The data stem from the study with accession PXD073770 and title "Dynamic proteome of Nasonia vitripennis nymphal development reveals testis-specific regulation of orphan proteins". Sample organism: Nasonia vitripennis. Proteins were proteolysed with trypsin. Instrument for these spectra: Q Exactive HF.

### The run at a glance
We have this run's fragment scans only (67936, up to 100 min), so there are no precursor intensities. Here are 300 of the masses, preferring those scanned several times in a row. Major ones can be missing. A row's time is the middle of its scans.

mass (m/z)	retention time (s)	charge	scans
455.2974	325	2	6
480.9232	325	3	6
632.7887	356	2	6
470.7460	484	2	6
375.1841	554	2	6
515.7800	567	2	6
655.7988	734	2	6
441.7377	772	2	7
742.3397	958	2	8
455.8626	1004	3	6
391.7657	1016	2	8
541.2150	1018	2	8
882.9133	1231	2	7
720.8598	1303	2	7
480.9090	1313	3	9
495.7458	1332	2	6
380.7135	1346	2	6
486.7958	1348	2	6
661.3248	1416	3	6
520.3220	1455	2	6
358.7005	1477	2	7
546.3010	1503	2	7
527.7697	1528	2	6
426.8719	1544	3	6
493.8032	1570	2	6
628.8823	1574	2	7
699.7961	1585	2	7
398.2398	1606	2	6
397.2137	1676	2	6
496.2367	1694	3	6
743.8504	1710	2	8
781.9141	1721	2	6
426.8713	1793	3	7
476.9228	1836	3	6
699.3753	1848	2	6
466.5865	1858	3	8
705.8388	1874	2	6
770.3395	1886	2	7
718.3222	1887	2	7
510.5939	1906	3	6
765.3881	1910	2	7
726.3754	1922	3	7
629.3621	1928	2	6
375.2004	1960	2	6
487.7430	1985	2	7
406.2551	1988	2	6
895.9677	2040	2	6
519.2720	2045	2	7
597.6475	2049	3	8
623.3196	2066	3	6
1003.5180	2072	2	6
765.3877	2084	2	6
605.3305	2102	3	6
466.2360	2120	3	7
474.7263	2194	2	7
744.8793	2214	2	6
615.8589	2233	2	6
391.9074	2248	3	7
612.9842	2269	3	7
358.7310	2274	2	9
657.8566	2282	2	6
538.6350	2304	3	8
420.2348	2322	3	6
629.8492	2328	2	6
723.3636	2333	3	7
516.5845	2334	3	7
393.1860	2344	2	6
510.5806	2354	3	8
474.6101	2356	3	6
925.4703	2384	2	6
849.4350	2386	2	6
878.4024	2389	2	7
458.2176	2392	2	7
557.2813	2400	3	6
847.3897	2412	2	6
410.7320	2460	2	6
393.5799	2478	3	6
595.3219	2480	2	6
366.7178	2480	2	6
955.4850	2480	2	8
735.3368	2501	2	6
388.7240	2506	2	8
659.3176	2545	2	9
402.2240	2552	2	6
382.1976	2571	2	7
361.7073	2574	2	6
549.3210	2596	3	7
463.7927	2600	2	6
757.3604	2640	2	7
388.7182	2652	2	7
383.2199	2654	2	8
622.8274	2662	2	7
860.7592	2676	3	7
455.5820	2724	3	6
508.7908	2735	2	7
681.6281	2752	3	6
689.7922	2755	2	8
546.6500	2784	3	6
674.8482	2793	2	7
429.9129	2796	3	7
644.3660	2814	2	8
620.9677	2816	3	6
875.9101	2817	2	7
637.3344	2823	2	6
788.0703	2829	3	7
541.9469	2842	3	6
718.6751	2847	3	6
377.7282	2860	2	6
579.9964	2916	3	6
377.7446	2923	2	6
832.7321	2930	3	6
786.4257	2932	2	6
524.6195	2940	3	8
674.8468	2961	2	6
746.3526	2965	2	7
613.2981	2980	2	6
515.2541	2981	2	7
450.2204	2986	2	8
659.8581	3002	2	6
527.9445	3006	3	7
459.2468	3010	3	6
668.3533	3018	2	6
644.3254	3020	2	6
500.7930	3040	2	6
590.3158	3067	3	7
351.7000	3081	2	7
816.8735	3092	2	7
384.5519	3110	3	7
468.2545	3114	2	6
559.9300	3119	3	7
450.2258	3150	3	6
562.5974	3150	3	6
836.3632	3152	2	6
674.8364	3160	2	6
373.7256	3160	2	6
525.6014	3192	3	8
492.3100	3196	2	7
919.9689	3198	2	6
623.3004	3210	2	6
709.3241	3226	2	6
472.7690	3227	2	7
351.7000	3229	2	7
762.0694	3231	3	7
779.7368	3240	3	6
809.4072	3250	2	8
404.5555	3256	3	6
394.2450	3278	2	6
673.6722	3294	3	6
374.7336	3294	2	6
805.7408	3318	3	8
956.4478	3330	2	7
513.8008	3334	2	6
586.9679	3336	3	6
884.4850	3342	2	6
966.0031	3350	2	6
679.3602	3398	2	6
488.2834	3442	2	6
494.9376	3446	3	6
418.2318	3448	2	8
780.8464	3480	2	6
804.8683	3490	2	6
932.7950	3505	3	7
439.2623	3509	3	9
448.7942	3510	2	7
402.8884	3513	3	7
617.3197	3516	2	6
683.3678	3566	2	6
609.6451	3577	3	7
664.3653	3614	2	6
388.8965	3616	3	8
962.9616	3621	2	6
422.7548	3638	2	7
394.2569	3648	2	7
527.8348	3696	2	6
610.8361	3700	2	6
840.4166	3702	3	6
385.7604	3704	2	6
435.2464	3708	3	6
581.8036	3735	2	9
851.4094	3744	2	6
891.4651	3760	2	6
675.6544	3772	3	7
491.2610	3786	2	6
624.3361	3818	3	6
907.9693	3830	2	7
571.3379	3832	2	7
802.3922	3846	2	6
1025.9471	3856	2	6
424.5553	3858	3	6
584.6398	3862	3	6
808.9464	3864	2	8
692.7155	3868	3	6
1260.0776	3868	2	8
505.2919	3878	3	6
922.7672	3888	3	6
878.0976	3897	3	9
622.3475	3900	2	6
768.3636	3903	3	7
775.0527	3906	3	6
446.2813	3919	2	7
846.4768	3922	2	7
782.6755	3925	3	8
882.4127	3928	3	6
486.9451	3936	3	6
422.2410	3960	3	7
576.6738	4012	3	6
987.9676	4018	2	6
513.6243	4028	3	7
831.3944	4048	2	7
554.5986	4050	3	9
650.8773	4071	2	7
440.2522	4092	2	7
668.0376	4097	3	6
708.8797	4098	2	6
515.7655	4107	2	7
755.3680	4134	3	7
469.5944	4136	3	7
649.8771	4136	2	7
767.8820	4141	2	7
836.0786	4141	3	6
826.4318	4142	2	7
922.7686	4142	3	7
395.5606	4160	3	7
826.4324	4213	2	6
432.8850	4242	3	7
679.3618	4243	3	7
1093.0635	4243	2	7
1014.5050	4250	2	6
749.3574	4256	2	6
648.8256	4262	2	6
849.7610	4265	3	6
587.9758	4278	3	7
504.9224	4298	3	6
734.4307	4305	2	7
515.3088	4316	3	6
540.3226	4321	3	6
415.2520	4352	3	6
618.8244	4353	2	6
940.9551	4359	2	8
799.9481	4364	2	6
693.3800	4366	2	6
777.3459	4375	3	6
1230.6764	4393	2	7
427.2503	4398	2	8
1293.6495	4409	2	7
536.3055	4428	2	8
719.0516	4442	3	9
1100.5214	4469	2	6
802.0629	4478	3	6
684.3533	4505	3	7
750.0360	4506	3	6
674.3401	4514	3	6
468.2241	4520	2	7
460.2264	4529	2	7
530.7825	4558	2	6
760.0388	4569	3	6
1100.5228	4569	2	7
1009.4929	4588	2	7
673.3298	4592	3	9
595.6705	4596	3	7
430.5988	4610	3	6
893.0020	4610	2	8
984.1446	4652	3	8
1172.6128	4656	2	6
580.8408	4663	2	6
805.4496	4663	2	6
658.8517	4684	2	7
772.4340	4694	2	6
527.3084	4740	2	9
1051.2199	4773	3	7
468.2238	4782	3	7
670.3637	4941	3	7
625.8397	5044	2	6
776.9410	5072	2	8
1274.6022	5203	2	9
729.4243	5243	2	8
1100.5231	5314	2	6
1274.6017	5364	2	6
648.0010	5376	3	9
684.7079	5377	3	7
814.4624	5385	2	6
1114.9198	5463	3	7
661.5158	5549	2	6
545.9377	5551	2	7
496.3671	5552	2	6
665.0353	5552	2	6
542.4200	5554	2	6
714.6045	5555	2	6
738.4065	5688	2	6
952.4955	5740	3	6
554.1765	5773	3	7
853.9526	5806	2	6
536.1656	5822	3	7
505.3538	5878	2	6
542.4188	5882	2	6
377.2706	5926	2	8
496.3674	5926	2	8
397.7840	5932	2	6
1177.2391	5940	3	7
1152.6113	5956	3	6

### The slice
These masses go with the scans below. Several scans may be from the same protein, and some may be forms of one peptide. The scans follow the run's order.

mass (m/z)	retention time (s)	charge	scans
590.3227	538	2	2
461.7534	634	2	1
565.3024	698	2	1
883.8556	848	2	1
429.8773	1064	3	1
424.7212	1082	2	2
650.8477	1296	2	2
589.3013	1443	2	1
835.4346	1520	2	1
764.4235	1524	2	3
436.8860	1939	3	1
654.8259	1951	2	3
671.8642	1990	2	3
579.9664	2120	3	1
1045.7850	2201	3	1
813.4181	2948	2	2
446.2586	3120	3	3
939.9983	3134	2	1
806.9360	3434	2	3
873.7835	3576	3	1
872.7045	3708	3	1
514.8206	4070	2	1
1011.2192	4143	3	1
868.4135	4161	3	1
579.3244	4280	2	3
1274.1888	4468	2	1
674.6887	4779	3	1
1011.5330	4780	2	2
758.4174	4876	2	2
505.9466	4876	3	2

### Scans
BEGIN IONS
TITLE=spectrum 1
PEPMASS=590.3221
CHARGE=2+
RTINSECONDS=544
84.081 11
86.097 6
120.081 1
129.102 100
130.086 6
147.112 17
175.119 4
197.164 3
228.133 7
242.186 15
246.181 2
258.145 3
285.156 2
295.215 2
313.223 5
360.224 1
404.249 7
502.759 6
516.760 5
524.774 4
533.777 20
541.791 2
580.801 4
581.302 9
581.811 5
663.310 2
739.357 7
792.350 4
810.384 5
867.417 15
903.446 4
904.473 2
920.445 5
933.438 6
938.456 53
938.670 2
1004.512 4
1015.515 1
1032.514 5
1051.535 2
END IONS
Hits:
#1 IKAGAGYDKEK | 99%
Peak labels:
| m/z | ion |
|---|---|
| 84.081 | K-NH3 immonium |
| 86.097 | L/I immonium |
| 129.102 | y1-H2O |
| 130.086 | y1-NH3 |
| 147.112 | y1 |
| 242.186 | b2 |
| 258.145 | y2-H2O |
| 295.215 | b3-H2O |
| 313.223 | b3 |
| 404.249 | y3 |
| 524.774 | y10-H2O++ |
| 533.777 | y10++ |
| 581.811 | prec-NH3++ |
| 739.357 | y6 |
| 810.384 | y7 |
| 867.417 | y8 |
| 904.473 | b9 |
| 920.445 | y9-H2O |
| 938.456 | y9 |
| 1015.515 | b10-H2O |

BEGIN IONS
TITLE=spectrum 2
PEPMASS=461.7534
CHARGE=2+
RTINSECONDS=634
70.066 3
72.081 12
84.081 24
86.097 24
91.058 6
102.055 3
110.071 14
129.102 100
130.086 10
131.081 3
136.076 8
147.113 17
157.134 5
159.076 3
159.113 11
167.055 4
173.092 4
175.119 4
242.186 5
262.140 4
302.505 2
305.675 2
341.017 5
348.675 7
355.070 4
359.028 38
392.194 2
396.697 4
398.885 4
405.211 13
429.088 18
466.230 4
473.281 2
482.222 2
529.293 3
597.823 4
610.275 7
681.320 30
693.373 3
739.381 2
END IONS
Against scan 1, this peptide measures about 257.14 Da lighter. The peaks in common include scan 1's b2 and y1. Shifted by that mass, divided by the ion's charge: that scan's y6 to 482.222 (y4 here), y8 to 610.275 (y6 here), y9 to 681.320 (y7 here), y10++ to 405.211 (y8++ here).
Hits:
#1 IKAGAGYDK | 99%
Peak labels:
| m/z | ion |
|---|---|
| 84.081 | K-NH3 immonium |
| 86.097 | L/I immonium |
| 129.102 | y1-H2O |
| 130.086 | y1-NH3 |
| 136.076 | Y immonium |
| 147.113 | y1 |
| 242.186 | b2 |
| 262.140 | y2 |
| 396.697 | y8-NH3++ |
| 405.211 | y8++ |
| 482.222 | y4 |
| 610.275 | y6 |
| 681.320 | y7 |

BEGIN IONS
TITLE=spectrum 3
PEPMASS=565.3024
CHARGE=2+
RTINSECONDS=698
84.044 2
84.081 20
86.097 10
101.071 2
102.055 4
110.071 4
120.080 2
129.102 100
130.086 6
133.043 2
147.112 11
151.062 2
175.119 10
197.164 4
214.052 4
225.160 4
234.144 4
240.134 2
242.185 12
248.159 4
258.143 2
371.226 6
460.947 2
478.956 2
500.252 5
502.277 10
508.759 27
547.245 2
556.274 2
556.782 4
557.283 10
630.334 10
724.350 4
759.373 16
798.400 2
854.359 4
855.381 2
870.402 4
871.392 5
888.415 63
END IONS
Hits:
#1 LKEENNNLR | 99%
Peak labels:
| m/z | ion |
|---|---|
| 84.044 | E-H2O immonium |
| 84.081 | K-NH3 immonium |
| 86.097 | L/I immonium |
| 102.055 | E immonium |
| 175.119 | y1 |
| 225.160 | b2-NH3 |
| 240.134 | internal KE-H2O |
| 242.185 | b2 |
| 258.143 | internal KE |
| 371.226 | b3 |
| 508.759 | y8++ |
| 556.782 | prec-NH3++ |
| 630.334 | y5 |
| 759.373 | y6 |
| 870.402 | y7-H2O |
| 871.392 | y7-NH3 |
| 888.415 | y7 |

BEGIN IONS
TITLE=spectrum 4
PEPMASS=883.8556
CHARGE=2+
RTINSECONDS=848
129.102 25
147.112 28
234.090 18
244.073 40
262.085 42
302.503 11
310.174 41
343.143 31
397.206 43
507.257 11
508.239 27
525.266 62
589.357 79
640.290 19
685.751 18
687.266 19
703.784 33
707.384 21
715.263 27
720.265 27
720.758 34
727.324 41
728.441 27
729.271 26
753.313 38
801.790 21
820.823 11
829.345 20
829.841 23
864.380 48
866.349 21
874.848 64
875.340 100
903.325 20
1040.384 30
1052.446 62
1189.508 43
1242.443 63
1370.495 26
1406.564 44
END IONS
Hits:
#1 C[+57.0215]TVGC[+57.0215]HGMHSDQSYK | 99%
Peak labels:
| m/z | ion |
|---|---|
| 129.102 | y1-H2O |
| 147.112 | y1 |
| 234.090 | a2 |
| 244.073 | b2-H2O |
| 262.085 | b2 |
| 310.174 | y2 |
| 343.143 | b3-H2O |
| 397.206 | y3 |
| 507.257 | y4-H2O |
| 508.239 | y4-NH3 |
| 525.266 | y4 |
| 640.290 | y5 |
| 685.751 | b12++ |
| 687.266 | a6 |
| 703.784 | y12++ |
| 715.263 | b6 |
| 720.265 | b13-H2O++ |
| 720.758 | b13-NH3++ |
| 727.324 | y6 |
| 729.271 | b13++ |
| 753.313 | y13++ |
| 801.790 | b14-H2O++ |
| 864.380 | y7 |
| 874.848 | prec-H2O++ |
| 875.340 | prec-NH3++ |
| 903.325 | b8 |
| 1040.384 | b9 |
| 1052.446 | y9 |
| 1189.508 | y10 |
| 1242.443 | b11 |
| 1370.495 | b12 |
| 1406.564 | y12 |

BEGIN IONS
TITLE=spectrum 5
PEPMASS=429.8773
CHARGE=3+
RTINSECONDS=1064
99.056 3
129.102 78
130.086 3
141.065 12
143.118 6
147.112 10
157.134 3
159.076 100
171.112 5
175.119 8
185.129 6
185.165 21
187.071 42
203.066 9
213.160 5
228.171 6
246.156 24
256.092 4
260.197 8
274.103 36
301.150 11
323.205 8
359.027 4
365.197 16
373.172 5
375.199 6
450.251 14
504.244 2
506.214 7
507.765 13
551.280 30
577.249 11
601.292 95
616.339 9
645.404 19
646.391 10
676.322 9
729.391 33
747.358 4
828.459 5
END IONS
Hits:
#1 DASDAVKPEEAR | 99%
Peak labels:
| m/z | ion |
|---|---|
| 143.118 | internal AV-CO |
| 159.076 | a2 |
| 171.112 | internal AV |
| 175.119 | y1 |
| 187.071 | b2 |
| 203.066 | internal SD |
| 228.171 | internal VK |
| 246.156 | y2 |
| 256.092 | b3-H2O |
| 274.103 | b3 |
| 301.150 | y5++ |
| 365.197 | y6++ |
| 373.172 | internal SDAV |
| 375.199 | y3 |
| 450.251 | y8++ |
| 504.244 | y4 |
| 507.765 | y9++ |
| 551.280 | y10++ |
| 601.292 | y5 |
| 729.391 | y6 |
| 828.459 | y7 |
Likely co-fragmented peptide: LAVAGNC[+57.0215]R/2 at m/z 430.72, with b2 185.129, y4 506.214, y5 577.249, y6 676.322, y7 747.358

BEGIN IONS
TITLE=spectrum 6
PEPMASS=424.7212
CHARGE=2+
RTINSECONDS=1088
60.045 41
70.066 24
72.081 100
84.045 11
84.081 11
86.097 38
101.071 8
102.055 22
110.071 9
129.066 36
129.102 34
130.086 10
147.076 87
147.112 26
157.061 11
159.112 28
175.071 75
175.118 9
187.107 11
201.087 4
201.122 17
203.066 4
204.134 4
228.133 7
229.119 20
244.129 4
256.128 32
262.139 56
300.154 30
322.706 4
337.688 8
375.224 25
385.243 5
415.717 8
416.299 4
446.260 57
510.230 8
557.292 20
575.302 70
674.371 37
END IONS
Hits:
#1 SSVEAIDK | 99%
Peak labels:
| m/z | ion |
|---|---|
| 60.045 | a1 |
| 72.081 | V immonium |
| 84.045 | E-H2O immonium |
| 84.081 | K-NH3 immonium |
| 86.097 | L/I immonium |
| 102.055 | E immonium |
| 129.102 | y1-H2O |
| 130.086 | y1-NH3 |
| 147.076 | a2 |
| 147.112 | y1 |
| 157.061 | b2-H2O |
| 159.112 | internal SV-CO |
| 175.071 | b2 |
| 187.107 | internal SV |
| 201.087 | internal EA |
| 201.122 | internal VE-CO |
| 229.119 | internal VE |
| 244.129 | y2-H2O |
| 256.128 | b3-H2O |
| 262.139 | y2 |
| 300.154 | internal VEA |
| 337.688 | y6++ |
| 375.224 | y3 |
| 415.717 | prec-H2O++ |
| 446.260 | y4 |
| 557.292 | y5-H2O |
| 575.302 | y5 |
| 674.371 | y6 |

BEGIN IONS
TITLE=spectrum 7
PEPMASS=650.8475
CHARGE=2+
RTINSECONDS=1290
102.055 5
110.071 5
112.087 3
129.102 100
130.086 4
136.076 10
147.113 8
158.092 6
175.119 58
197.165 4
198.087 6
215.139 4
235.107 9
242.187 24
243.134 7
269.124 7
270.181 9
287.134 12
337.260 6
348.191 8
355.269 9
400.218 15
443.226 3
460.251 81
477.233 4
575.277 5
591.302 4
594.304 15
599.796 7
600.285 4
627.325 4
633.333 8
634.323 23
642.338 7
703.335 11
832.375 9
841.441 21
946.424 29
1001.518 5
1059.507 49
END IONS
Hits:
#1 LKLNEQDPSTR | 99%
Peak labels:
| m/z | ion |
|---|---|
| 102.055 | E immonium |
| 112.087 | R-NH3 immonium |
| 158.092 | y1-NH3 |
| 175.119 | y1 |
| 242.187 | b2 |
| 337.260 | b3-H2O |
| 355.269 | b3 |
| 443.226 | y4-NH3 |
| 460.251 | y4 |
| 575.277 | y5 |
| 594.304 | y10++ |
| 642.338 | prec-NH3++ |
| 703.335 | y6 |
| 832.375 | y7 |
| 841.441 | b7 |
| 946.424 | y8 |
| 1059.507 | y9 |

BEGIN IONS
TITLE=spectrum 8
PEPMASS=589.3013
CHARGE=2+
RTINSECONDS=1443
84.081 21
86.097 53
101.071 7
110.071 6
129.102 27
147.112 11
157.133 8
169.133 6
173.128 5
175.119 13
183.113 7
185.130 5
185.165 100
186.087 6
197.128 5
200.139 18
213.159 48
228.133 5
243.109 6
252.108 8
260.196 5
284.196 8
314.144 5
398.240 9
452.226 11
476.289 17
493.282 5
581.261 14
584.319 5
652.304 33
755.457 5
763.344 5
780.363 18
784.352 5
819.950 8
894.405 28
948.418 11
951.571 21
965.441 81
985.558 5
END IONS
Hits:
#1 VIANQAENYR | 99%
Peak labels:
| m/z | ion |
|---|---|
| 86.097 | L/I immonium |
| 101.071 | Q immonium |
| 157.133 | internal IA-CO |
| 175.119 | y1 |
| 185.130 | internal IA |
| 185.165 | a2 |
| 186.087 | internal AN |
| 213.159 | b2 |
| 243.109 | internal NQ |
| 284.196 | b3 |
| 314.144 | internal ANQ |
| 398.240 | b4 |
| 452.226 | y3 |
| 581.261 | y4 |
| 652.304 | y5 |
| 780.363 | y6 |
| 894.405 | y7 |
| 948.418 | y8-NH3 |
| 965.441 | y8 |

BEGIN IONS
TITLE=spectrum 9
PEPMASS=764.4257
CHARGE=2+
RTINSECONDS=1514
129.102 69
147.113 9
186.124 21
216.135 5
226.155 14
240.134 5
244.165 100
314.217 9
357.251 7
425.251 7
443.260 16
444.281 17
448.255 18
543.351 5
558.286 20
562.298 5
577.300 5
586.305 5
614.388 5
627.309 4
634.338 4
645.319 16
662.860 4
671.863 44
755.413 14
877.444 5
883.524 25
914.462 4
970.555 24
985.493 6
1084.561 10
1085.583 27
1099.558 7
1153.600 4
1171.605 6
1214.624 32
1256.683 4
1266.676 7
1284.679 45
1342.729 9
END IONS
Hits:
#1 GKKEDSPTAAVSLPK | 99%
Peak labels:
| m/z | ion |
|---|---|
| 129.102 | y1-H2O |
| 147.113 | y1 |
| 186.124 | b2 |
| 226.155 | y2-H2O |
| 244.165 | y2 |
| 314.217 | b3 |
| 357.251 | y3 |
| 425.251 | b4-H2O |
| 443.260 | b4 |
| 444.281 | y4 |
| 543.351 | y5 |
| 558.286 | b5 |
| 577.300 | b12-H2O++ |
| 586.305 | b12++ |
| 614.388 | y6 |
| 627.309 | b6-H2O |
| 645.319 | b6 |
| 662.860 | y13-H2O++ |
| 671.863 | y13++ |
| 755.413 | prec-H2O++ |
| 883.524 | y9 |
| 914.462 | b9 |
| 970.555 | y10 |
| 985.493 | b10 |
| 1084.561 | b11 |
| 1085.583 | y11 |
| 1171.605 | b12 |
| 1214.624 | y12 |
| 1256.683 | a13 |
| 1266.676 | b13-H2O |
| 1284.679 | b13 |
| 1342.729 | y13 |

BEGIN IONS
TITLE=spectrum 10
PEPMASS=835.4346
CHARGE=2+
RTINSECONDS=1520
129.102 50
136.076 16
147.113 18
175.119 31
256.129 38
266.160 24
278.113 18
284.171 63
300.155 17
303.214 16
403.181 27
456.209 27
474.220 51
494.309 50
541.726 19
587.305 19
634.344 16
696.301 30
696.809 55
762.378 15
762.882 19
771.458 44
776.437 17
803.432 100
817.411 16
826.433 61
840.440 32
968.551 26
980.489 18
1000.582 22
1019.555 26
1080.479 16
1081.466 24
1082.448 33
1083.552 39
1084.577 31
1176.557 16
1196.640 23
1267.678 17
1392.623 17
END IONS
Against scan 6, the neutral mass is about 821.43 Da heavier. Recurring here: that scan's y1. Moved by the same mass: that scan's y2 to 1083.552 (y9 here), y3 to 1196.640 (y10 here), y4 to 1267.678 (y11 here).
Hits:
#1 SSVEAIDKAM[+15.9949]QPIHK | 99%
Peak labels:
| m/z | ion |
|---|---|
| 129.102 | y1-H2O |
| 147.113 | y1 |
| 256.129 | b3-H2O |
| 266.160 | y2-H2O |
| 284.171 | y2 |
| 300.155 | internal VEA |
| 403.181 | b4 |
| 456.209 | b5-H2O |
| 474.220 | b5 |
| 494.309 | y4 |
| 587.305 | b6 |
| 634.344 | y11++ |
| 762.378 | b14++ |
| 762.882 | b14++ isotope |
| 776.437 | y7-CH4SO |
| 803.432 | prec-CH4SO++ |
| 826.433 | prec-H2O++ |
| 840.440 | y7 |
| 1083.552 | y9 |
| 1176.557 | b11 |
| 1196.640 | y10 |
| 1267.678 | y11 |

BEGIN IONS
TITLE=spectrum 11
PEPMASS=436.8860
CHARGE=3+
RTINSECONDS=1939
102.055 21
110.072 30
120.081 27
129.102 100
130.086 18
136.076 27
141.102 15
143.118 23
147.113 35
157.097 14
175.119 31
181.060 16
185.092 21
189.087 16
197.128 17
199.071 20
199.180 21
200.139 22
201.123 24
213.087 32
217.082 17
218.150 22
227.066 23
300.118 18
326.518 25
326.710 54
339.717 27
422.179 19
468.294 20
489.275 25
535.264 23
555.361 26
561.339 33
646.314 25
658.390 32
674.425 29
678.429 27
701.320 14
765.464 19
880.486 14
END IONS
Hits:
#1 EDSPDSPIHIAK | 99%
Peak labels:
| m/z | ion |
|---|---|
| 102.055 | a1 |
| 110.072 | H immonium |
| 129.102 | y1-H2O |
| 130.086 | y1-NH3 |
| 147.113 | y1 |
| 200.139 | y2-H2O |
| 201.123 | y2-NH3 |
| 217.082 | a2 |
| 218.150 | y2 |
| 227.066 | b2-H2O |
| 300.118 | internal DSP |
| 326.518 | y9+++ |
| 339.717 | y6++ |
| 468.294 | y4 |
| 489.275 | y9++ |
| 678.429 | y6 |
| 765.464 | y7 |
| 880.486 | y8 |

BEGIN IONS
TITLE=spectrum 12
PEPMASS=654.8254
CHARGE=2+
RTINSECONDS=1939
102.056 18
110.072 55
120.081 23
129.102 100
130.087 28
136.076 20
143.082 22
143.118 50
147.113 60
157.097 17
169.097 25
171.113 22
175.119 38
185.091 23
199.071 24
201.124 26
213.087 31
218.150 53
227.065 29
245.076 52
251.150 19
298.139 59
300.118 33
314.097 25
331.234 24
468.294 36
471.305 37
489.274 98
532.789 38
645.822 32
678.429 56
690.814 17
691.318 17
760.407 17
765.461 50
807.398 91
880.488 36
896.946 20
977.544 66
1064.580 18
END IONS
The same neutral mass as scan 11, in a different charge state and at about the same time. The peaks in common include that scan's y1, y2, y4, y6, y7, y8 and y9++.
Hits:
#1 EDSPDSPIHIAK | 99%
Peak labels:
| m/z | ion |
|---|---|
| 102.056 | a1 |
| 110.072 | H immonium |
| 129.102 | y1-H2O |
| 130.087 | y1-NH3 |
| 147.113 | y1 |
| 157.097 | internal SP-CO |
| 185.091 | internal SP |
| 201.124 | y2-NH3 |
| 213.087 | internal PD |
| 218.150 | y2 |
| 227.065 | b2-H2O |
| 245.076 | b2 |
| 251.150 | internal IH |
| 300.118 | internal DSP |
| 314.097 | b3-H2O |
| 331.234 | y3 |
| 468.294 | y4 |
| 489.274 | y9++ |
| 532.789 | y10++ |
| 645.822 | prec-H2O++ |
| 678.429 | y6 |
| 765.461 | y7 |
| 880.488 | y8 |
| 977.544 | y9 |
| 1064.580 | y10 |

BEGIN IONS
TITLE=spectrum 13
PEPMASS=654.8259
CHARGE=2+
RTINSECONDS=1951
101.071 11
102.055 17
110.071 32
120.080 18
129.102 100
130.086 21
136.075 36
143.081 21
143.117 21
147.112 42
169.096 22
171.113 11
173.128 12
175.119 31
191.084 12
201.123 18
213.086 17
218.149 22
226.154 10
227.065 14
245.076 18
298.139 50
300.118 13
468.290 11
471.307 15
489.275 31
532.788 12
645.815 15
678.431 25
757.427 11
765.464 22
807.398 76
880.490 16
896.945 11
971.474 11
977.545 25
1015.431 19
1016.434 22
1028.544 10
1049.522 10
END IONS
The same precursor as scan 12 and at about the same time. The peaks in common include that scan's y2, y4, y6, y7, y8, y9, y9++ and y10++.
Hits:
#1 EDSPDSPIHIAK | 99%
Peak labels:
| m/z | ion |
|---|---|
| 102.055 | a1 |
| 110.071 | H immonium |
| 129.102 | y1-H2O |
| 130.086 | y1-NH3 |
| 147.112 | y1 |
| 201.123 | y2-NH3 |
| 218.149 | y2 |
| 227.065 | b2-H2O |
| 245.076 | b2 |
| 300.118 | internal DSP |
| 468.290 | y4 |
| 489.275 | y9++ |
| 532.788 | y10++ |
| 645.815 | prec-H2O++ |
| 678.431 | y6 |
| 765.464 | y7 |
| 880.490 | y8 |
| 977.545 | y9 |

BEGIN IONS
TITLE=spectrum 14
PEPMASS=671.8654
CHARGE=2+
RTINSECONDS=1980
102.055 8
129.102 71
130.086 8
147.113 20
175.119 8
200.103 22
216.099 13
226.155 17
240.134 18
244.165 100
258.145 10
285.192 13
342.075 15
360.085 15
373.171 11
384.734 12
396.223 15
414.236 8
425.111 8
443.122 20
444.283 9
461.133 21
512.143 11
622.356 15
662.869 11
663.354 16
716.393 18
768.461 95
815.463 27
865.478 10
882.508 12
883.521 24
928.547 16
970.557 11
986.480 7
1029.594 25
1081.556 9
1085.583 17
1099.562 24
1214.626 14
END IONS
Compared with scan 9, this peptide measures about 185.12 Da lighter. Recurring here: that scan's y1, y2, y4, y9, y10, y11 and y12. Shifted by that mass: that scan's b4 to 258.145 (b2 here), b5 to 373.171 (b3 here), b12 to 986.480 (b10 here), b13 to 1099.562 (b11 here).
Hits:
#1 KEDSPTAAVSLPK | 99%
Peak labels:
| m/z | ion |
|---|---|
| 102.055 | E immonium |
| 129.102 | y1-H2O |
| 130.086 | y1-NH3 |
| 147.113 | y1 |
| 226.155 | y2-H2O |
| 240.134 | b2-H2O |
| 244.165 | y2 |
| 258.145 | b2 |
| 373.171 | b3 |
| 384.734 | y8-H2O++ |
| 444.283 | y4 |
| 663.354 | prec-NH3++ |
| 768.461 | y8-H2O |
| 883.521 | y9 |
| 970.557 | y10 |
| 986.480 | b10 |
| 1081.556 | b11-H2O |
| 1085.583 | y11 |
| 1099.562 | b11 |
| 1214.626 | y12 |

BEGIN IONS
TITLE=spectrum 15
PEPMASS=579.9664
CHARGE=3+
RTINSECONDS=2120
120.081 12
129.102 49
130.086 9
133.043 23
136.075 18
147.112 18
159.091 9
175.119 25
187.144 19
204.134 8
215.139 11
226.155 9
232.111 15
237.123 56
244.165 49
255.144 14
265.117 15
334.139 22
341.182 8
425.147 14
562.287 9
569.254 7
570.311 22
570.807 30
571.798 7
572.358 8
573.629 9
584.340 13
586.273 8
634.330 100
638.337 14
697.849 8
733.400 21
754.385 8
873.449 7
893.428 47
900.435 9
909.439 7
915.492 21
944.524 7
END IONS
Hits:
#1 QTIDELKQQYNQTK picked at isotope +1 | 85%
#2 none of these | 15%
Peak labels:
| m/z | ion |
|---|---|
| 129.102 | y1-H2O |
| 130.086 | y1-NH3 |
| 136.075 | Y immonium |
| 147.112 | y1 |
| 237.123 | y4-NH3++ |
| 569.254 | b5-H2O |
| 573.629 | prec-H2O+++ |
| 697.849 | y11++ |
| 754.385 | y12++ |
| 909.439 | y7 |

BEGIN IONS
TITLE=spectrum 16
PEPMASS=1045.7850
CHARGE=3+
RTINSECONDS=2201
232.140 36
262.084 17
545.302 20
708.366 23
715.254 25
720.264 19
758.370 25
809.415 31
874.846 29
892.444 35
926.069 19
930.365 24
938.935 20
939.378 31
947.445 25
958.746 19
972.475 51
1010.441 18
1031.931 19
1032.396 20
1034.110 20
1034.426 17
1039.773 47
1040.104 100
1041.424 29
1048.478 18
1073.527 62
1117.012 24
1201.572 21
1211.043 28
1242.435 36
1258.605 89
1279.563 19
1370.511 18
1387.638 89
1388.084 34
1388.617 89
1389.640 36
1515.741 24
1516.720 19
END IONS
Compared with scan 4, the neutral mass is about 1368.64 Da heavier. Shared peaks include scan 4's b2, b6, b11 and b12. Moved by the same mass: scan 4's y1 to 1515.741 (y13 here).
Hits:
#1 C[+57.0215]TVGC[+57.0215]HGMHSDQSYKEGQTYTYALEGR | 99%
Peak labels:
| m/z | ion |
|---|---|
| 232.140 | y2 |
| 262.084 | b2 |
| 545.302 | y5 |
| 708.366 | y6 |
| 715.254 | b6 |
| 720.264 | b13-H2O++ |
| 758.370 | y13++ |
| 809.415 | y7 |
| 874.846 | b15++ |
| 930.365 | b16-H2O++ |
| 938.935 | y16-NH3++ |
| 939.378 | b16++ |
| 947.445 | y16++ |
| 972.475 | y8 |
| 1031.931 | b18++ |
| 1039.773 | prec-H2O+++ |
| 1040.104 | prec-NH3+++ |
| 1048.478 | y18++ |
| 1073.527 | y9 |
| 1117.012 | y19++ |
| 1201.572 | y10 |
| 1211.043 | y21++ |
| 1242.435 | b11 |
| 1258.605 | y11 |
| 1279.563 | y22++ |
| 1370.511 | b12 |
| 1387.638 | y12 |
| 1388.084 | b24++ |
| 1515.741 | y13 |

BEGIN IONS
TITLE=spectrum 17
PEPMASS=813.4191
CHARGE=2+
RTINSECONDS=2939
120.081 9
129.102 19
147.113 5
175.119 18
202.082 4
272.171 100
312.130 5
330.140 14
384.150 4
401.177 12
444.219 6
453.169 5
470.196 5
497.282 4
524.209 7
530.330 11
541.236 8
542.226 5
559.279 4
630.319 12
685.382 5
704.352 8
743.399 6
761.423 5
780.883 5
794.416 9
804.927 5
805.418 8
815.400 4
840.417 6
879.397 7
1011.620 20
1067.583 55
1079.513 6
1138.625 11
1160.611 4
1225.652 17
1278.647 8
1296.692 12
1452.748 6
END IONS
Hits:
#1 NSQASAPNLIAATDPR | 99%
Peak labels:
| m/z | ion |
|---|---|
| 175.119 | y1 |
| 202.082 | b2 |
| 272.171 | y2 |
| 312.130 | b3-H2O |
| 330.140 | b3 |
| 384.150 | b4-NH3 |
| 401.177 | b4 |
| 470.196 | b5-H2O |
| 541.236 | b6-H2O |
| 559.279 | y5 |
| 630.319 | y6 |
| 743.399 | y7 |
| 1067.583 | y10 |
| 1138.625 | y11 |
| 1225.652 | y12 |
| 1296.692 | y13 |

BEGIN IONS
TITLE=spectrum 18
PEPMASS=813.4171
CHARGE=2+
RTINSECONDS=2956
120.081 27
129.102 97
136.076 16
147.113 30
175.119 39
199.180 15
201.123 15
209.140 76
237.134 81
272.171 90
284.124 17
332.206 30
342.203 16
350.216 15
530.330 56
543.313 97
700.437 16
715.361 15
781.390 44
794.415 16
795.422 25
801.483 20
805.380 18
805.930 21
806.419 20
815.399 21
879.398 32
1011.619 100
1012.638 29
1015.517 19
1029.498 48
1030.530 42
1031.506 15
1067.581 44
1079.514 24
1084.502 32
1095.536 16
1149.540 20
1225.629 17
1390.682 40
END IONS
The same precursor as scan 17 and at about the same time. Recurring here: scan 17's y1, y2 and y10.
Hits:
#1 NSQASAPNLIAATDPR | 60%
#2 none of these | 40%
Peak labels:
| m/z | ion |
|---|---|
| 175.119 | y1 |
| 272.171 | y2 |
| 1067.581 | y10 |
Likely co-fragmented peptide: HVLQTFADGDPDALK/2 at m/z 813.91, with y1 147.113, b2 237.134, b3 350.216, y5 543.313, y7 715.361, b10 1084.502, y11 1149.540, y13 1390.682

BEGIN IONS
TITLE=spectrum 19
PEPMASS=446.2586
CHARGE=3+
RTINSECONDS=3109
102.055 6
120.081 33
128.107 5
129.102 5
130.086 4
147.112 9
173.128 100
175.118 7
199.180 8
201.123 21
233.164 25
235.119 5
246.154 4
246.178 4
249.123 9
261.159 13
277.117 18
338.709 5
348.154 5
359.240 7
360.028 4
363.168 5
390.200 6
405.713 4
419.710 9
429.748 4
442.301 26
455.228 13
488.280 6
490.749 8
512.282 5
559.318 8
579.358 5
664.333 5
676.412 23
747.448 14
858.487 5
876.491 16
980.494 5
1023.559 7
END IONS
Hits:
#1 SIIFEAPHPVVK | 99%
Peak labels:
| m/z | ion |
|---|---|
| 102.055 | E immonium |
| 120.081 | F immonium |
| 129.102 | y1-H2O |
| 130.086 | y1-NH3 |
| 147.112 | y1 |
| 173.128 | y3++ |
| 201.123 | b2 |
| 233.164 | internal IF-CO |
| 235.119 | internal PH |
| 246.178 | y2 |
| 249.123 | internal FE-CO |
| 261.159 | internal IF |
| 277.117 | internal FE |
| 338.709 | y6++ |
| 348.154 | internal FEA |
| 390.200 | internal IFE |
| 429.748 | y8-H2O++ |
| 442.301 | y4 |
| 512.282 | y9++ |
| 579.358 | y5 |
| 676.412 | y6 |
| 747.448 | y7 |
| 858.487 | y8-H2O |
| 876.491 | y8 |
| 1023.559 | y9 |

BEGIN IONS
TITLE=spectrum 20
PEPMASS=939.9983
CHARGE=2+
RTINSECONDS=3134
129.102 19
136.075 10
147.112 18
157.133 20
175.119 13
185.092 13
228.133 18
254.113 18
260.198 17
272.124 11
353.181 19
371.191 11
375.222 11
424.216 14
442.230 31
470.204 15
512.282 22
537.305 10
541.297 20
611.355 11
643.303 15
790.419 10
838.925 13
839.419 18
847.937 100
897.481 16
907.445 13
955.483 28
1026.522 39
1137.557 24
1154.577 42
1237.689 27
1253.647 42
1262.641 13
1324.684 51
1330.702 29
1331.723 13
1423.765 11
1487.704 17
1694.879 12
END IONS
Hits:
#1 AIPSSVAVQATQDVHDIK | 99%
Peak labels:
| m/z | ion |
|---|---|
| 129.102 | y1-H2O |
| 147.112 | y1 |
| 157.133 | a2 |
| 185.092 | internal PS |
| 228.133 | internal VQ |
| 254.113 | internal PSS-H2O |
| 260.198 | y2 |
| 272.124 | internal PSS |
| 371.191 | internal PSSV |
| 375.222 | y3 |
| 442.230 | internal PSSVA |
| 512.282 | y4 |
| 537.305 | b6-H2O |
| 541.297 | internal PSSVAV |
| 611.355 | y5 |
| 838.925 | y16-H2O++ |
| 839.419 | y16-NH3++ |
| 847.937 | y16++ |
| 955.483 | y8 |
| 1026.522 | y9 |
| 1137.557 | y10-NH3 |
| 1154.577 | y10 |
| 1253.647 | y11 |
| 1324.684 | y12 |
| 1423.765 | y13 |
| 1694.879 | y16 |

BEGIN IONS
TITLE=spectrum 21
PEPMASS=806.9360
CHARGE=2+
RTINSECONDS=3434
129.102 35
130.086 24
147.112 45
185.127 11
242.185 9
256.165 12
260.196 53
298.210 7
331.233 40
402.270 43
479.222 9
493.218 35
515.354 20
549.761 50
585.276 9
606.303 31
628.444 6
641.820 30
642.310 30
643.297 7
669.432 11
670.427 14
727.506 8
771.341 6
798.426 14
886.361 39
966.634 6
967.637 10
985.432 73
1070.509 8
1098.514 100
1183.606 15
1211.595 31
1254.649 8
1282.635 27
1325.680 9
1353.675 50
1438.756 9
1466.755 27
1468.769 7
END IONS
Hits:
#1 ANNRADEDVIIAALK | 99%
Peak labels:
| m/z | ion |
|---|---|
| 129.102 | y1-H2O |
| 130.086 | y1-NH3 |
| 147.112 | y1 |
| 185.127 | internal IA |
| 242.185 | y2-H2O |
| 256.165 | internal IAA |
| 260.196 | y2 |
| 298.210 | internal IIA |
| 331.233 | y3 |
| 402.270 | y4 |
| 493.218 | b9++ |
| 515.354 | y5 |
| 549.761 | b10++ |
| 606.303 | b11++ |
| 628.444 | y6 |
| 641.820 | b12++ |
| 727.506 | y7 |
| 771.341 | b7 |
| 798.426 | prec-NH3++ |
| 886.361 | b8 |
| 985.432 | b9 |
| 1098.514 | b10 |
| 1183.606 | a11 |
| 1211.595 | b11 |
| 1254.649 | a12 |
| 1282.635 | b12 |
| 1325.680 | a13 |
| 1353.675 | b13 |
| 1438.756 | a14 |
| 1466.755 | b14 |

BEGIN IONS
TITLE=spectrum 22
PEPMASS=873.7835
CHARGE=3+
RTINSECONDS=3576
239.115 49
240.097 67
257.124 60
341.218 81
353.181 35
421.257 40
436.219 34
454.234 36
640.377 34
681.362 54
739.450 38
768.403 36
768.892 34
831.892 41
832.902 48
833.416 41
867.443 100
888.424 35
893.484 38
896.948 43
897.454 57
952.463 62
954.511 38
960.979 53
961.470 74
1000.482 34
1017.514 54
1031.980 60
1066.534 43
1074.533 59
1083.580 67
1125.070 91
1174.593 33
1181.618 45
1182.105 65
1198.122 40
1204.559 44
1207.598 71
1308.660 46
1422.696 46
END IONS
Hits:
#1 QQITNLQQELNTGEQTQKDFVR picked at isotope +1 | 98%
Peak labels:
| m/z | ion |
|---|---|
| 239.115 | b2-H2O |
| 240.097 | b2-NH3 |
| 257.124 | b2 |
| 353.181 | b3-NH3 |
| 421.257 | y3 |
| 454.234 | b4-NH3 |
| 681.362 | b6-NH3 |
| 768.403 | y13++ |
| 832.902 | y14++ |
| 867.443 | prec-H2O+++ |
| 888.424 | y15-NH3++ |
| 893.484 | y7 |
| 896.948 | y15++ |
| 897.454 | y15++ isotope |
| 952.463 | y16-NH3++ |
| 954.511 | b8 |
| 960.979 | y16++ |
| 1017.514 | y17++ |
| 1066.534 | b9-NH3 |
| 1074.533 | y18++ |
| 1125.070 | y19++ |
| 1181.618 | y20++ |
| 1207.598 | y10 |
| 1308.660 | y11 |
| 1422.696 | y12 |

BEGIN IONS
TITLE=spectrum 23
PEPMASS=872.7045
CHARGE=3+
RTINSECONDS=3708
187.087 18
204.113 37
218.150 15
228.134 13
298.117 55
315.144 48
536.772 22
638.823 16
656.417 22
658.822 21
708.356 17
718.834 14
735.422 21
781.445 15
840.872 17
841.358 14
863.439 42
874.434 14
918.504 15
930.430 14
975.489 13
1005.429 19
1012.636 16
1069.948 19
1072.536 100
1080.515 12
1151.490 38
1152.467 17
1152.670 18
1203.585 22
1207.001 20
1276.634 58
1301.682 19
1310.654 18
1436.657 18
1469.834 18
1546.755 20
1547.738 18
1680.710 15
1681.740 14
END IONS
Hits:
#1 WQYEDDVDEC[+57.0215]PTC[+57.0215]HTTFTLAK | 90%
Peak labels:
| m/z | ion |
|---|---|
| 218.150 | y2 |
| 298.117 | b2-NH3 |
| 315.144 | b2 |
| 638.823 | y11++ |
| 718.834 | y12++ |
| 781.445 | y7 |
| 840.872 | y14++ |
| 918.504 | y8 |
| 1005.429 | y17++ |
| 1069.948 | y18++ |
| 1151.490 | y19++ |
| 1207.001 | y20-NH3++ |
| 1276.634 | y11 |
| 1436.657 | y12 |
| 1680.710 | y14 |
Likely co-fragmented peptide: FTQWDRPTVANVMPTGGVTQEQR/3 at m/z 873.43, with y8 874.434, y9 975.489, y10 1072.536, y11 1203.585, b13 1546.755

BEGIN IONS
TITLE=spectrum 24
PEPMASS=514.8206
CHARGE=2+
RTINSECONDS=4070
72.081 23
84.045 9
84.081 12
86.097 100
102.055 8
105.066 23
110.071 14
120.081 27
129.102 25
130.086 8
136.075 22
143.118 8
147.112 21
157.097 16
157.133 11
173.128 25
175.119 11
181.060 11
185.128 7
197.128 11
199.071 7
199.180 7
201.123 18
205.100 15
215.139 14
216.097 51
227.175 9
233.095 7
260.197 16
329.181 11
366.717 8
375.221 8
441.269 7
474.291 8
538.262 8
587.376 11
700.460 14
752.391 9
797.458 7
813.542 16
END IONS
Hits:
#1 SQLLIVDIK | 99%
Peak labels:
| m/z | ion |
|---|---|
| 72.081 | V immonium |
| 84.045 | Q-NH3 immonium |
| 84.081 | K-NH3 immonium |
| 86.097 | L/I immonium |
| 129.102 | y1-H2O |
| 130.086 | y1-NH3 |
| 147.112 | y1 |
| 199.071 | b2-NH3 |
| 199.180 | internal LL-CO |
| 216.097 | b2 |
| 227.175 | internal LL |
| 260.197 | y2 |
| 329.181 | b3 |
| 375.221 | y3 |
| 441.269 | internal LIVD |
| 474.291 | y4 |
| 587.376 | y5 |
| 700.460 | y6 |
| 813.542 | y7 |

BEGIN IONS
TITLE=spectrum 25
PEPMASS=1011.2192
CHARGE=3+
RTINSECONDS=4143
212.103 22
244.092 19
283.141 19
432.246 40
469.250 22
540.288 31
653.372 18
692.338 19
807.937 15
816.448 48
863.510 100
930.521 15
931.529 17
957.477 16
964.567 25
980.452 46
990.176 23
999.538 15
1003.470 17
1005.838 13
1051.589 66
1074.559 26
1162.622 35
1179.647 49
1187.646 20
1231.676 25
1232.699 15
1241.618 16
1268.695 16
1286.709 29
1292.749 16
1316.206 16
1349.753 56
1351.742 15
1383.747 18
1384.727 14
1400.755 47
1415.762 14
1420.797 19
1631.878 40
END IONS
Hits:
#1 ENIKQGLFSGIVNPNAGIQSTPIIAGHQK | 99%
Peak labels:
| m/z | ion |
|---|---|
| 212.103 | internal NP |
| 244.092 | b2 |
| 283.141 | internal PNA |
| 469.250 | y4 |
| 540.288 | y5 |
| 653.372 | y6 |
| 807.937 | y16-NH3++ |
| 816.448 | y16++ |
| 863.510 | y8 |
| 964.567 | y9 |
| 999.538 | b9-H2O |
| 1051.589 | y10 |
| 1074.559 | b10 |
| 1162.622 | y11-NH3 |
| 1179.647 | y11 |
| 1187.646 | b11 |
| 1268.695 | b12-H2O |
| 1286.709 | b12 |
| 1349.753 | y13 |
| 1400.755 | b13 |
| 1420.797 | y14 |
| 1631.878 | y16 |

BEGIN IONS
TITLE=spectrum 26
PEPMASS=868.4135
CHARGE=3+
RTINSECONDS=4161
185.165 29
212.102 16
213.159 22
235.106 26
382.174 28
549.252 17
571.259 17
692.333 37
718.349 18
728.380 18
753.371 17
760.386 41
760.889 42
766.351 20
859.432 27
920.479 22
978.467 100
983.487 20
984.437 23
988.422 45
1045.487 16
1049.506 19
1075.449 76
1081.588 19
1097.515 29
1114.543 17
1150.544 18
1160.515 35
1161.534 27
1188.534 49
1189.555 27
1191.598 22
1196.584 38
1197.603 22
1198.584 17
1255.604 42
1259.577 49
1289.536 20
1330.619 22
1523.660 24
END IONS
Hits:
#1 VC[+57.0215]NVC[+57.0215]HTLLVQETAPYFSRDPP | 90%
Peak labels:
| m/z | ion |
|---|---|
| 718.349 | y6 |
| 766.351 | internal PYFSRD |
| 978.467 | y8 |
| 984.437 | b8 |
| 1049.506 | y9 |
| 1097.515 | b9 |
| 1150.544 | y10 |
| 1196.584 | b10 |

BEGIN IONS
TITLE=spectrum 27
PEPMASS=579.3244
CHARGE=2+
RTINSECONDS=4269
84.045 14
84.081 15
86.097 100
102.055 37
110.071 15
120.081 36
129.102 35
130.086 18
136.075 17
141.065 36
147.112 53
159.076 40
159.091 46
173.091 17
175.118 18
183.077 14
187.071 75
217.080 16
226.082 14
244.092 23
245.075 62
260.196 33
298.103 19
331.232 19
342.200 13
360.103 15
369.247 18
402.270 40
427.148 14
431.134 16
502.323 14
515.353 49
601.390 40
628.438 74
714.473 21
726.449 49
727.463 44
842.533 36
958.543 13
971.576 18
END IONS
Against scan 21, this peptide measures about 455.22 Da lighter. The peaks in common include scan 21's y1, y2, y3, y4, y5 and y6.
Hits:
#1 ADEDVIIAALK | 99%
Peak labels:
| m/z | ion |
|---|---|
| 84.045 | E-H2O immonium |
| 84.081 | K-NH3 immonium |
| 86.097 | L/I immonium |
| 102.055 | E immonium |
| 129.102 | y1-H2O |
| 130.086 | y1-NH3 |
| 147.112 | y1 |
| 159.076 | a2 |
| 187.071 | b2 |
| 217.080 | internal DE-CO |
| 245.075 | internal DE |
| 260.196 | y2 |
| 298.103 | b3-H2O |
| 331.232 | y3 |
| 360.103 | internal DED |
| 369.247 | internal IIAA |
| 402.270 | y4 |
| 515.353 | y5 |
| 628.438 | y6 |
| 842.533 | y8 |
| 971.576 | y9 |
Likely co-fragmented peptide: EADEIVELIK/2 at m/z 579.82, with y4 502.323, y5 601.390, y6 714.473, y8 958.543

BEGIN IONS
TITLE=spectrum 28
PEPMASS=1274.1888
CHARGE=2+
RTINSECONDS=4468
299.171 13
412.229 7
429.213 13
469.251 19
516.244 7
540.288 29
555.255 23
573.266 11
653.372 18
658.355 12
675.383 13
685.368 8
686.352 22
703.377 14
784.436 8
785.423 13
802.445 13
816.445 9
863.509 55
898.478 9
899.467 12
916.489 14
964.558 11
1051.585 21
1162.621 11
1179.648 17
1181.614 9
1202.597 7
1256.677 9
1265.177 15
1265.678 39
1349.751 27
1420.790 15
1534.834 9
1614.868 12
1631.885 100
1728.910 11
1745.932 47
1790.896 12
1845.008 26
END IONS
Relative to scan 25, the neutral mass is about 484.27 Da lighter. The peaks in common include that scan's y8, y9, y10, y11, y13, y14, y16 and y16++. Moved by the same mass: scan 25's b11 to 703.377 (b7 here), b12 to 802.445 (b8 here), b13 to 916.489 (b9 here).
Hits:
#1 QGLFSGIVNPNAGIQSTPIIAGHQK | 99%
Peak labels:
| m/z | ion |
|---|---|
| 299.171 | b3 |
| 412.229 | y3 |
| 429.213 | b4-NH3 |
| 469.251 | y4 |
| 516.244 | b5-NH3 |
| 540.288 | y5 |
| 573.266 | b6-NH3 |
| 653.372 | y6 |
| 675.383 | y13++ |
| 685.368 | b7-H2O |
| 686.352 | b7-NH3 |
| 703.377 | b7 |
| 784.436 | b8-H2O |
| 785.423 | b8-NH3 |
| 802.445 | b8 |
| 816.445 | y16++ |
| 863.509 | y8 |
| 898.478 | b9-H2O |
| 899.467 | b9-NH3 |
| 916.489 | b9 |
| 964.558 | y9 |
| 1051.585 | y10 |
| 1162.621 | y11-NH3 |
| 1179.648 | y11 |
| 1265.177 | prec-H2O++ |
| 1265.678 | prec-NH3++ |
| 1349.751 | y13 |
| 1420.790 | y14 |
| 1534.834 | y15 |
| 1614.868 | y16-NH3 |
| 1631.885 | y16 |
| 1728.910 | y17-NH3 |
| 1745.932 | y17 |
| 1845.008 | y18 |

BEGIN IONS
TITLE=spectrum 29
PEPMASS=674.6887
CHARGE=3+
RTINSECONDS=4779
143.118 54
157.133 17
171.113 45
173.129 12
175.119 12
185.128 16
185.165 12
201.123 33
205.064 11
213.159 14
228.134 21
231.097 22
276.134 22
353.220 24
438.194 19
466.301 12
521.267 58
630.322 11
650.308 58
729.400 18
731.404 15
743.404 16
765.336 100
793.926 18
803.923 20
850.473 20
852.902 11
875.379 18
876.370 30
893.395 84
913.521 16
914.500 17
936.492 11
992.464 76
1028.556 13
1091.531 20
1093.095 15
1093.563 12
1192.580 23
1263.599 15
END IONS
Hits:
#1 AVISLFQATVVQDEGSTTR | 99%
Peak labels:
| m/z | ion |
|---|---|
| 143.118 | a2 |
| 171.113 | b2 |
| 173.129 | internal IS-CO |
| 175.119 | y1 |
| 185.165 | internal VI-CO |
| 201.123 | internal IS |
| 213.159 | internal VI |
| 228.134 | internal VQ |
| 276.134 | internal FQ |
| 353.220 | b4-H2O |
| 438.194 | y8-H2O++ |
| 466.301 | b5-H2O |
| 521.267 | y5 |
| 650.308 | y6 |
| 765.336 | y7 |
| 875.379 | y8-H2O |
| 876.370 | y8-NH3 |
| 893.395 | y8 |
| 913.521 | b9-H2O |
| 914.500 | b9-NH3 |
| 992.464 | y9 |
| 1091.531 | y10 |
| 1192.580 | y11 |

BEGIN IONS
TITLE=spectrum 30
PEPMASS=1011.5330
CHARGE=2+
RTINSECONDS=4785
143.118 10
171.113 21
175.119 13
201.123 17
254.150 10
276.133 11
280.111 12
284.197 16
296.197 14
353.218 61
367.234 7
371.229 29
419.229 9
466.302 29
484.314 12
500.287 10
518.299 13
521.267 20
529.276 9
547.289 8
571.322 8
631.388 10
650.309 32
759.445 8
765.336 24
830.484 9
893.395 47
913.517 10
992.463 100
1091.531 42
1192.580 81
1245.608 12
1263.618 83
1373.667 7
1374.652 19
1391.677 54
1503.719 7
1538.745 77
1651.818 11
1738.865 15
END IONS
Same neutral mass as scan 29, at another charge and at about the same time. The peaks in common include that scan's y1, y5, y6, y7, y8, y9, y10 and y11.
Hits:
#1 AVISLFQATVVQDEGSTTR | 99%
Peak labels:
| m/z | ion |
|---|---|
| 143.118 | a2 |
| 171.113 | b2 |
| 175.119 | y1 |
| 201.123 | internal IS |
| 276.133 | internal FQ |
| 284.197 | b3 |
| 353.218 | b4-H2O |
| 371.229 | b4 |
| 466.302 | b5-H2O |
| 484.314 | b5 |
| 521.267 | y5 |
| 650.309 | y6 |
| 759.445 | b7 |
| 765.336 | y7 |
| 830.484 | b8 |
| 893.395 | y8 |
| 913.517 | b9-H2O |
| 992.463 | y9 |
| 1091.531 | y10 |
| 1192.580 | y11 |
| 1245.608 | y12-H2O |
| 1263.618 | y12 |
| 1373.667 | y13-H2O |
| 1374.652 | y13-NH3 |
| 1391.677 | y13 |
| 1538.745 | y14 |
| 1651.818 | y15 |
| 1738.865 | y16 |

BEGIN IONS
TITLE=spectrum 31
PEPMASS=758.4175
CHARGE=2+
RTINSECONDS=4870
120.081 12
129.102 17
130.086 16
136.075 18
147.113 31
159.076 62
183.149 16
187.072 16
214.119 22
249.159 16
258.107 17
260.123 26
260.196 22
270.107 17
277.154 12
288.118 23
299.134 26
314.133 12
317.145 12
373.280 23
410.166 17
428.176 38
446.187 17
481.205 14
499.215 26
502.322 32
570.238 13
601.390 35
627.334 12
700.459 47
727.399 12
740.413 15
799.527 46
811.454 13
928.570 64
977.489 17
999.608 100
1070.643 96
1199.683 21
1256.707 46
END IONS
Hits:
#1 TGTGEAAEVVVELIK | 99%
Peak labels:
| m/z | ion |
|---|---|
| 129.102 | y1-H2O |
| 130.086 | y1-NH3 |
| 147.113 | y1 |
| 159.076 | b2 |
| 187.072 | internal GE |
| 258.107 | internal GEA |
| 260.123 | b3 |
| 260.196 | y2 |
| 270.107 | internal TGE-H2O |
| 288.118 | internal TGE |
| 299.134 | b4-H2O |
| 317.145 | b4 |
| 373.280 | y3 |
| 428.176 | b5-H2O |
| 446.187 | b5 |
| 499.215 | b6-H2O |
| 502.322 | y4 |
| 601.390 | y5 |
| 700.459 | y6 |
| 799.527 | y7 |
| 928.570 | y8 |
| 999.608 | y9 |
| 1070.643 | y10 |
| 1199.683 | y11 |
| 1256.707 | y12 |

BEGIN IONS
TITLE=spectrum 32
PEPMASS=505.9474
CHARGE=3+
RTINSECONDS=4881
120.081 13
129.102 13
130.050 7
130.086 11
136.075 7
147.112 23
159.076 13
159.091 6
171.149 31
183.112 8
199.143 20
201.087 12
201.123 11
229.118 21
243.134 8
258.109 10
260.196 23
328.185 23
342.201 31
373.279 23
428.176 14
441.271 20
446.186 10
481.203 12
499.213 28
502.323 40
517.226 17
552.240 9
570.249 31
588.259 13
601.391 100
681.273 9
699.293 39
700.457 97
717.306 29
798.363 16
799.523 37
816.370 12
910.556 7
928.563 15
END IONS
The same neutral mass as scan 31, at another charge and at about the same time. Recurring here: scan 31's y1, y2, y3, y4, y5, y6, y7 and y8.
Hits:
#1 TGTGEAAEVVVELIK | 99%
Peak labels:
| m/z | ion |
|---|---|
| 129.102 | y1-H2O |
| 130.086 | y1-NH3 |
| 147.112 | y1 |
| 159.076 | b2 |
| 171.149 | internal VV-CO |
| 199.143 | internal VV |
| 201.087 | internal EA |
| 201.123 | internal EV-CO |
| 229.118 | internal EV |
| 243.134 | internal EL |
| 258.109 | internal GEA |
| 260.196 | y2 |
| 328.185 | internal EVV |
| 342.201 | internal VEL |
| 373.279 | y3 |
| 428.176 | b5-H2O |
| 441.271 | internal VVEL |
| 446.186 | b5 |
| 499.213 | b6-H2O |
| 502.323 | y4 |
| 517.226 | b6 |
| 570.249 | b7-H2O |
| 588.259 | b7 |
| 601.391 | y5 |
| 699.293 | b8-H2O |
| 700.457 | y6 |
| 717.306 | b8 |
| 798.363 | b9-H2O |
| 799.523 | y7 |
| 816.370 | b9 |
| 910.556 | y8-H2O |
| 928.563 | y8 |

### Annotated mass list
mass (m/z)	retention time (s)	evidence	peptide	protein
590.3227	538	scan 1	IKAGAGYDKEK	Apolipophorins (A0A7M7G5E8)
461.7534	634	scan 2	IKAGAGYDK	Apolipophorins (A0A7M7G5E8)
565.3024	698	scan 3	LKEENNNLR	FYVE-type domain-containing protein (A0A7M7J0T8)
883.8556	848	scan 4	C[+57.0215]TVGC[+57.0215]HGMHSDQSYK	Apolipophorins (A0A7M7G5E8)
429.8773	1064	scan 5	DASDAVKPEEAR	Apolipophorins (A0A7M7G5E8)
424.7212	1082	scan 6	SSVEAIDK	Apolipophorins (A0A7M7G5E8)
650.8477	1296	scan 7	LKLNEQDPSTR	Nodal modulator 1 (A0A7M7H8G7)
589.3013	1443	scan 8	VIANQAENYR	Nodal modulator 1 (A0A7M7H8G7)
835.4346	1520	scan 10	SSVEAIDKAM[+15.9949]QPIHK	Apolipophorins (A0A7M7G5E8)
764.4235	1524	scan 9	GKKEDSPTAAVSLPK	Apolipophorins (A0A7M7G5E8)
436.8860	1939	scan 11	EDSPDSPIHIAK	Nodal modulator 1 (A0A7M7H8G7)
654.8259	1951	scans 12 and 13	EDSPDSPIHIAK	Nodal modulator 1 (A0A7M7H8G7)
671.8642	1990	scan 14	KEDSPTAAVSLPK	Apolipophorins (A0A7M7G5E8)
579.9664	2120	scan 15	QTIDELKQQYNQTK picked at isotope +1	FYVE-type domain-containing protein (A0A7M7J0T8)
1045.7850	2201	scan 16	C[+57.0215]TVGC[+57.0215]HGMHSDQSYKEGQTYTYALEGR	Apolipophorins (A0A7M7G5E8)
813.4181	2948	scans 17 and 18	NSQASAPNLIAATDPR	Nodal modulator 1 (A0A7M7H8G7)
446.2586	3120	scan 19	SIIFEAPHPVVK	Apolipophorins (A0A7M7G5E8)
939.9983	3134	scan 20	AIPSSVAVQATQDVHDIK	Nodal modulator 1 (A0A7M7H8G7)
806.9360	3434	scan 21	ANNRADEDVIIAALK	Apolipophorins (A0A7M7G5E8)
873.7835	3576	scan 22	QQITNLQQELNTGEQTQKDFVR picked at isotope +1	FYVE-type domain-containing protein (A0A7M7J0T8)
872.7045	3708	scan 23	WQYEDDVDEC[+57.0215]PTC[+57.0215]HTTFTLAK	FYVE-type domain-containing protein (A0A7M7J0T8)
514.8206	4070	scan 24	SQLLIVDIK	FYVE-type domain-containing protein (A0A7M7J0T8)
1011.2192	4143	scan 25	ENIKQGLFSGIVNPNAGIQSTPIIAGHQK	Apolipophorins (A0A7M7G5E8)
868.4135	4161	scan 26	VC[+57.0215]NVC[+57.0215]HTLLVQETAPYFSRDPP	FYVE-type domain-containing protein (A0A7M7J0T8)
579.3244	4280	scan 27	ADEDVIIAALK	Apolipophorins (A0A7M7G5E8)
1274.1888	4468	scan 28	QGLFSGIVNPNAGIQSTPIIAGHQK	Apolipophorins (A0A7M7G5E8)
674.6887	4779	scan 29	AVISLFQATVVQDEGSTTR	Apolipophorins (A0A7M7G5E8)
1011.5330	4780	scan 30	AVISLFQATVVQDEGSTTR	Apolipophorins (A0A7M7G5E8)
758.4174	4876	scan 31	TGTGEAAEVVVELIK	Apolipophorins (A0A7M7G5E8)
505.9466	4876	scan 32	TGTGEAAEVVVELIK	Apolipophorins (A0A7M7G5E8)

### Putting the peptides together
- Scans 1, 2, 4, 5, 6, 9, 10, 14, 16, 19, 21, 25, 27, 28, 29, 30, 31 and 32: 16 peptides of Apolipophorins (100120378, A0A7M7G5E8). These scans cover residues 29-55, 138-156, 193-221, 264-317, 341-351, 363-377 and 459-473 of its 3385 residues.
- Scans 3, 15, 22, 23, 24 and 26: 6 peptides of FYVE-type domain-containing protein (A0A7M7J0T8). These scans cover residues 90-98, 142-150, 337-350, 478-499, 520-540 and 574-595 of its 595 residues.
- Scans 7, 8, 11, 12, 13, 17 and 20: 5 peptides of Nodal modulator 1 (100118729, A0A7M7H8G7). These scans cover residues 974-984, 988-1005, 1021-1030, 1039-1050 and 1170-1185 of its 1210 residues. Scan 18 may belong here too.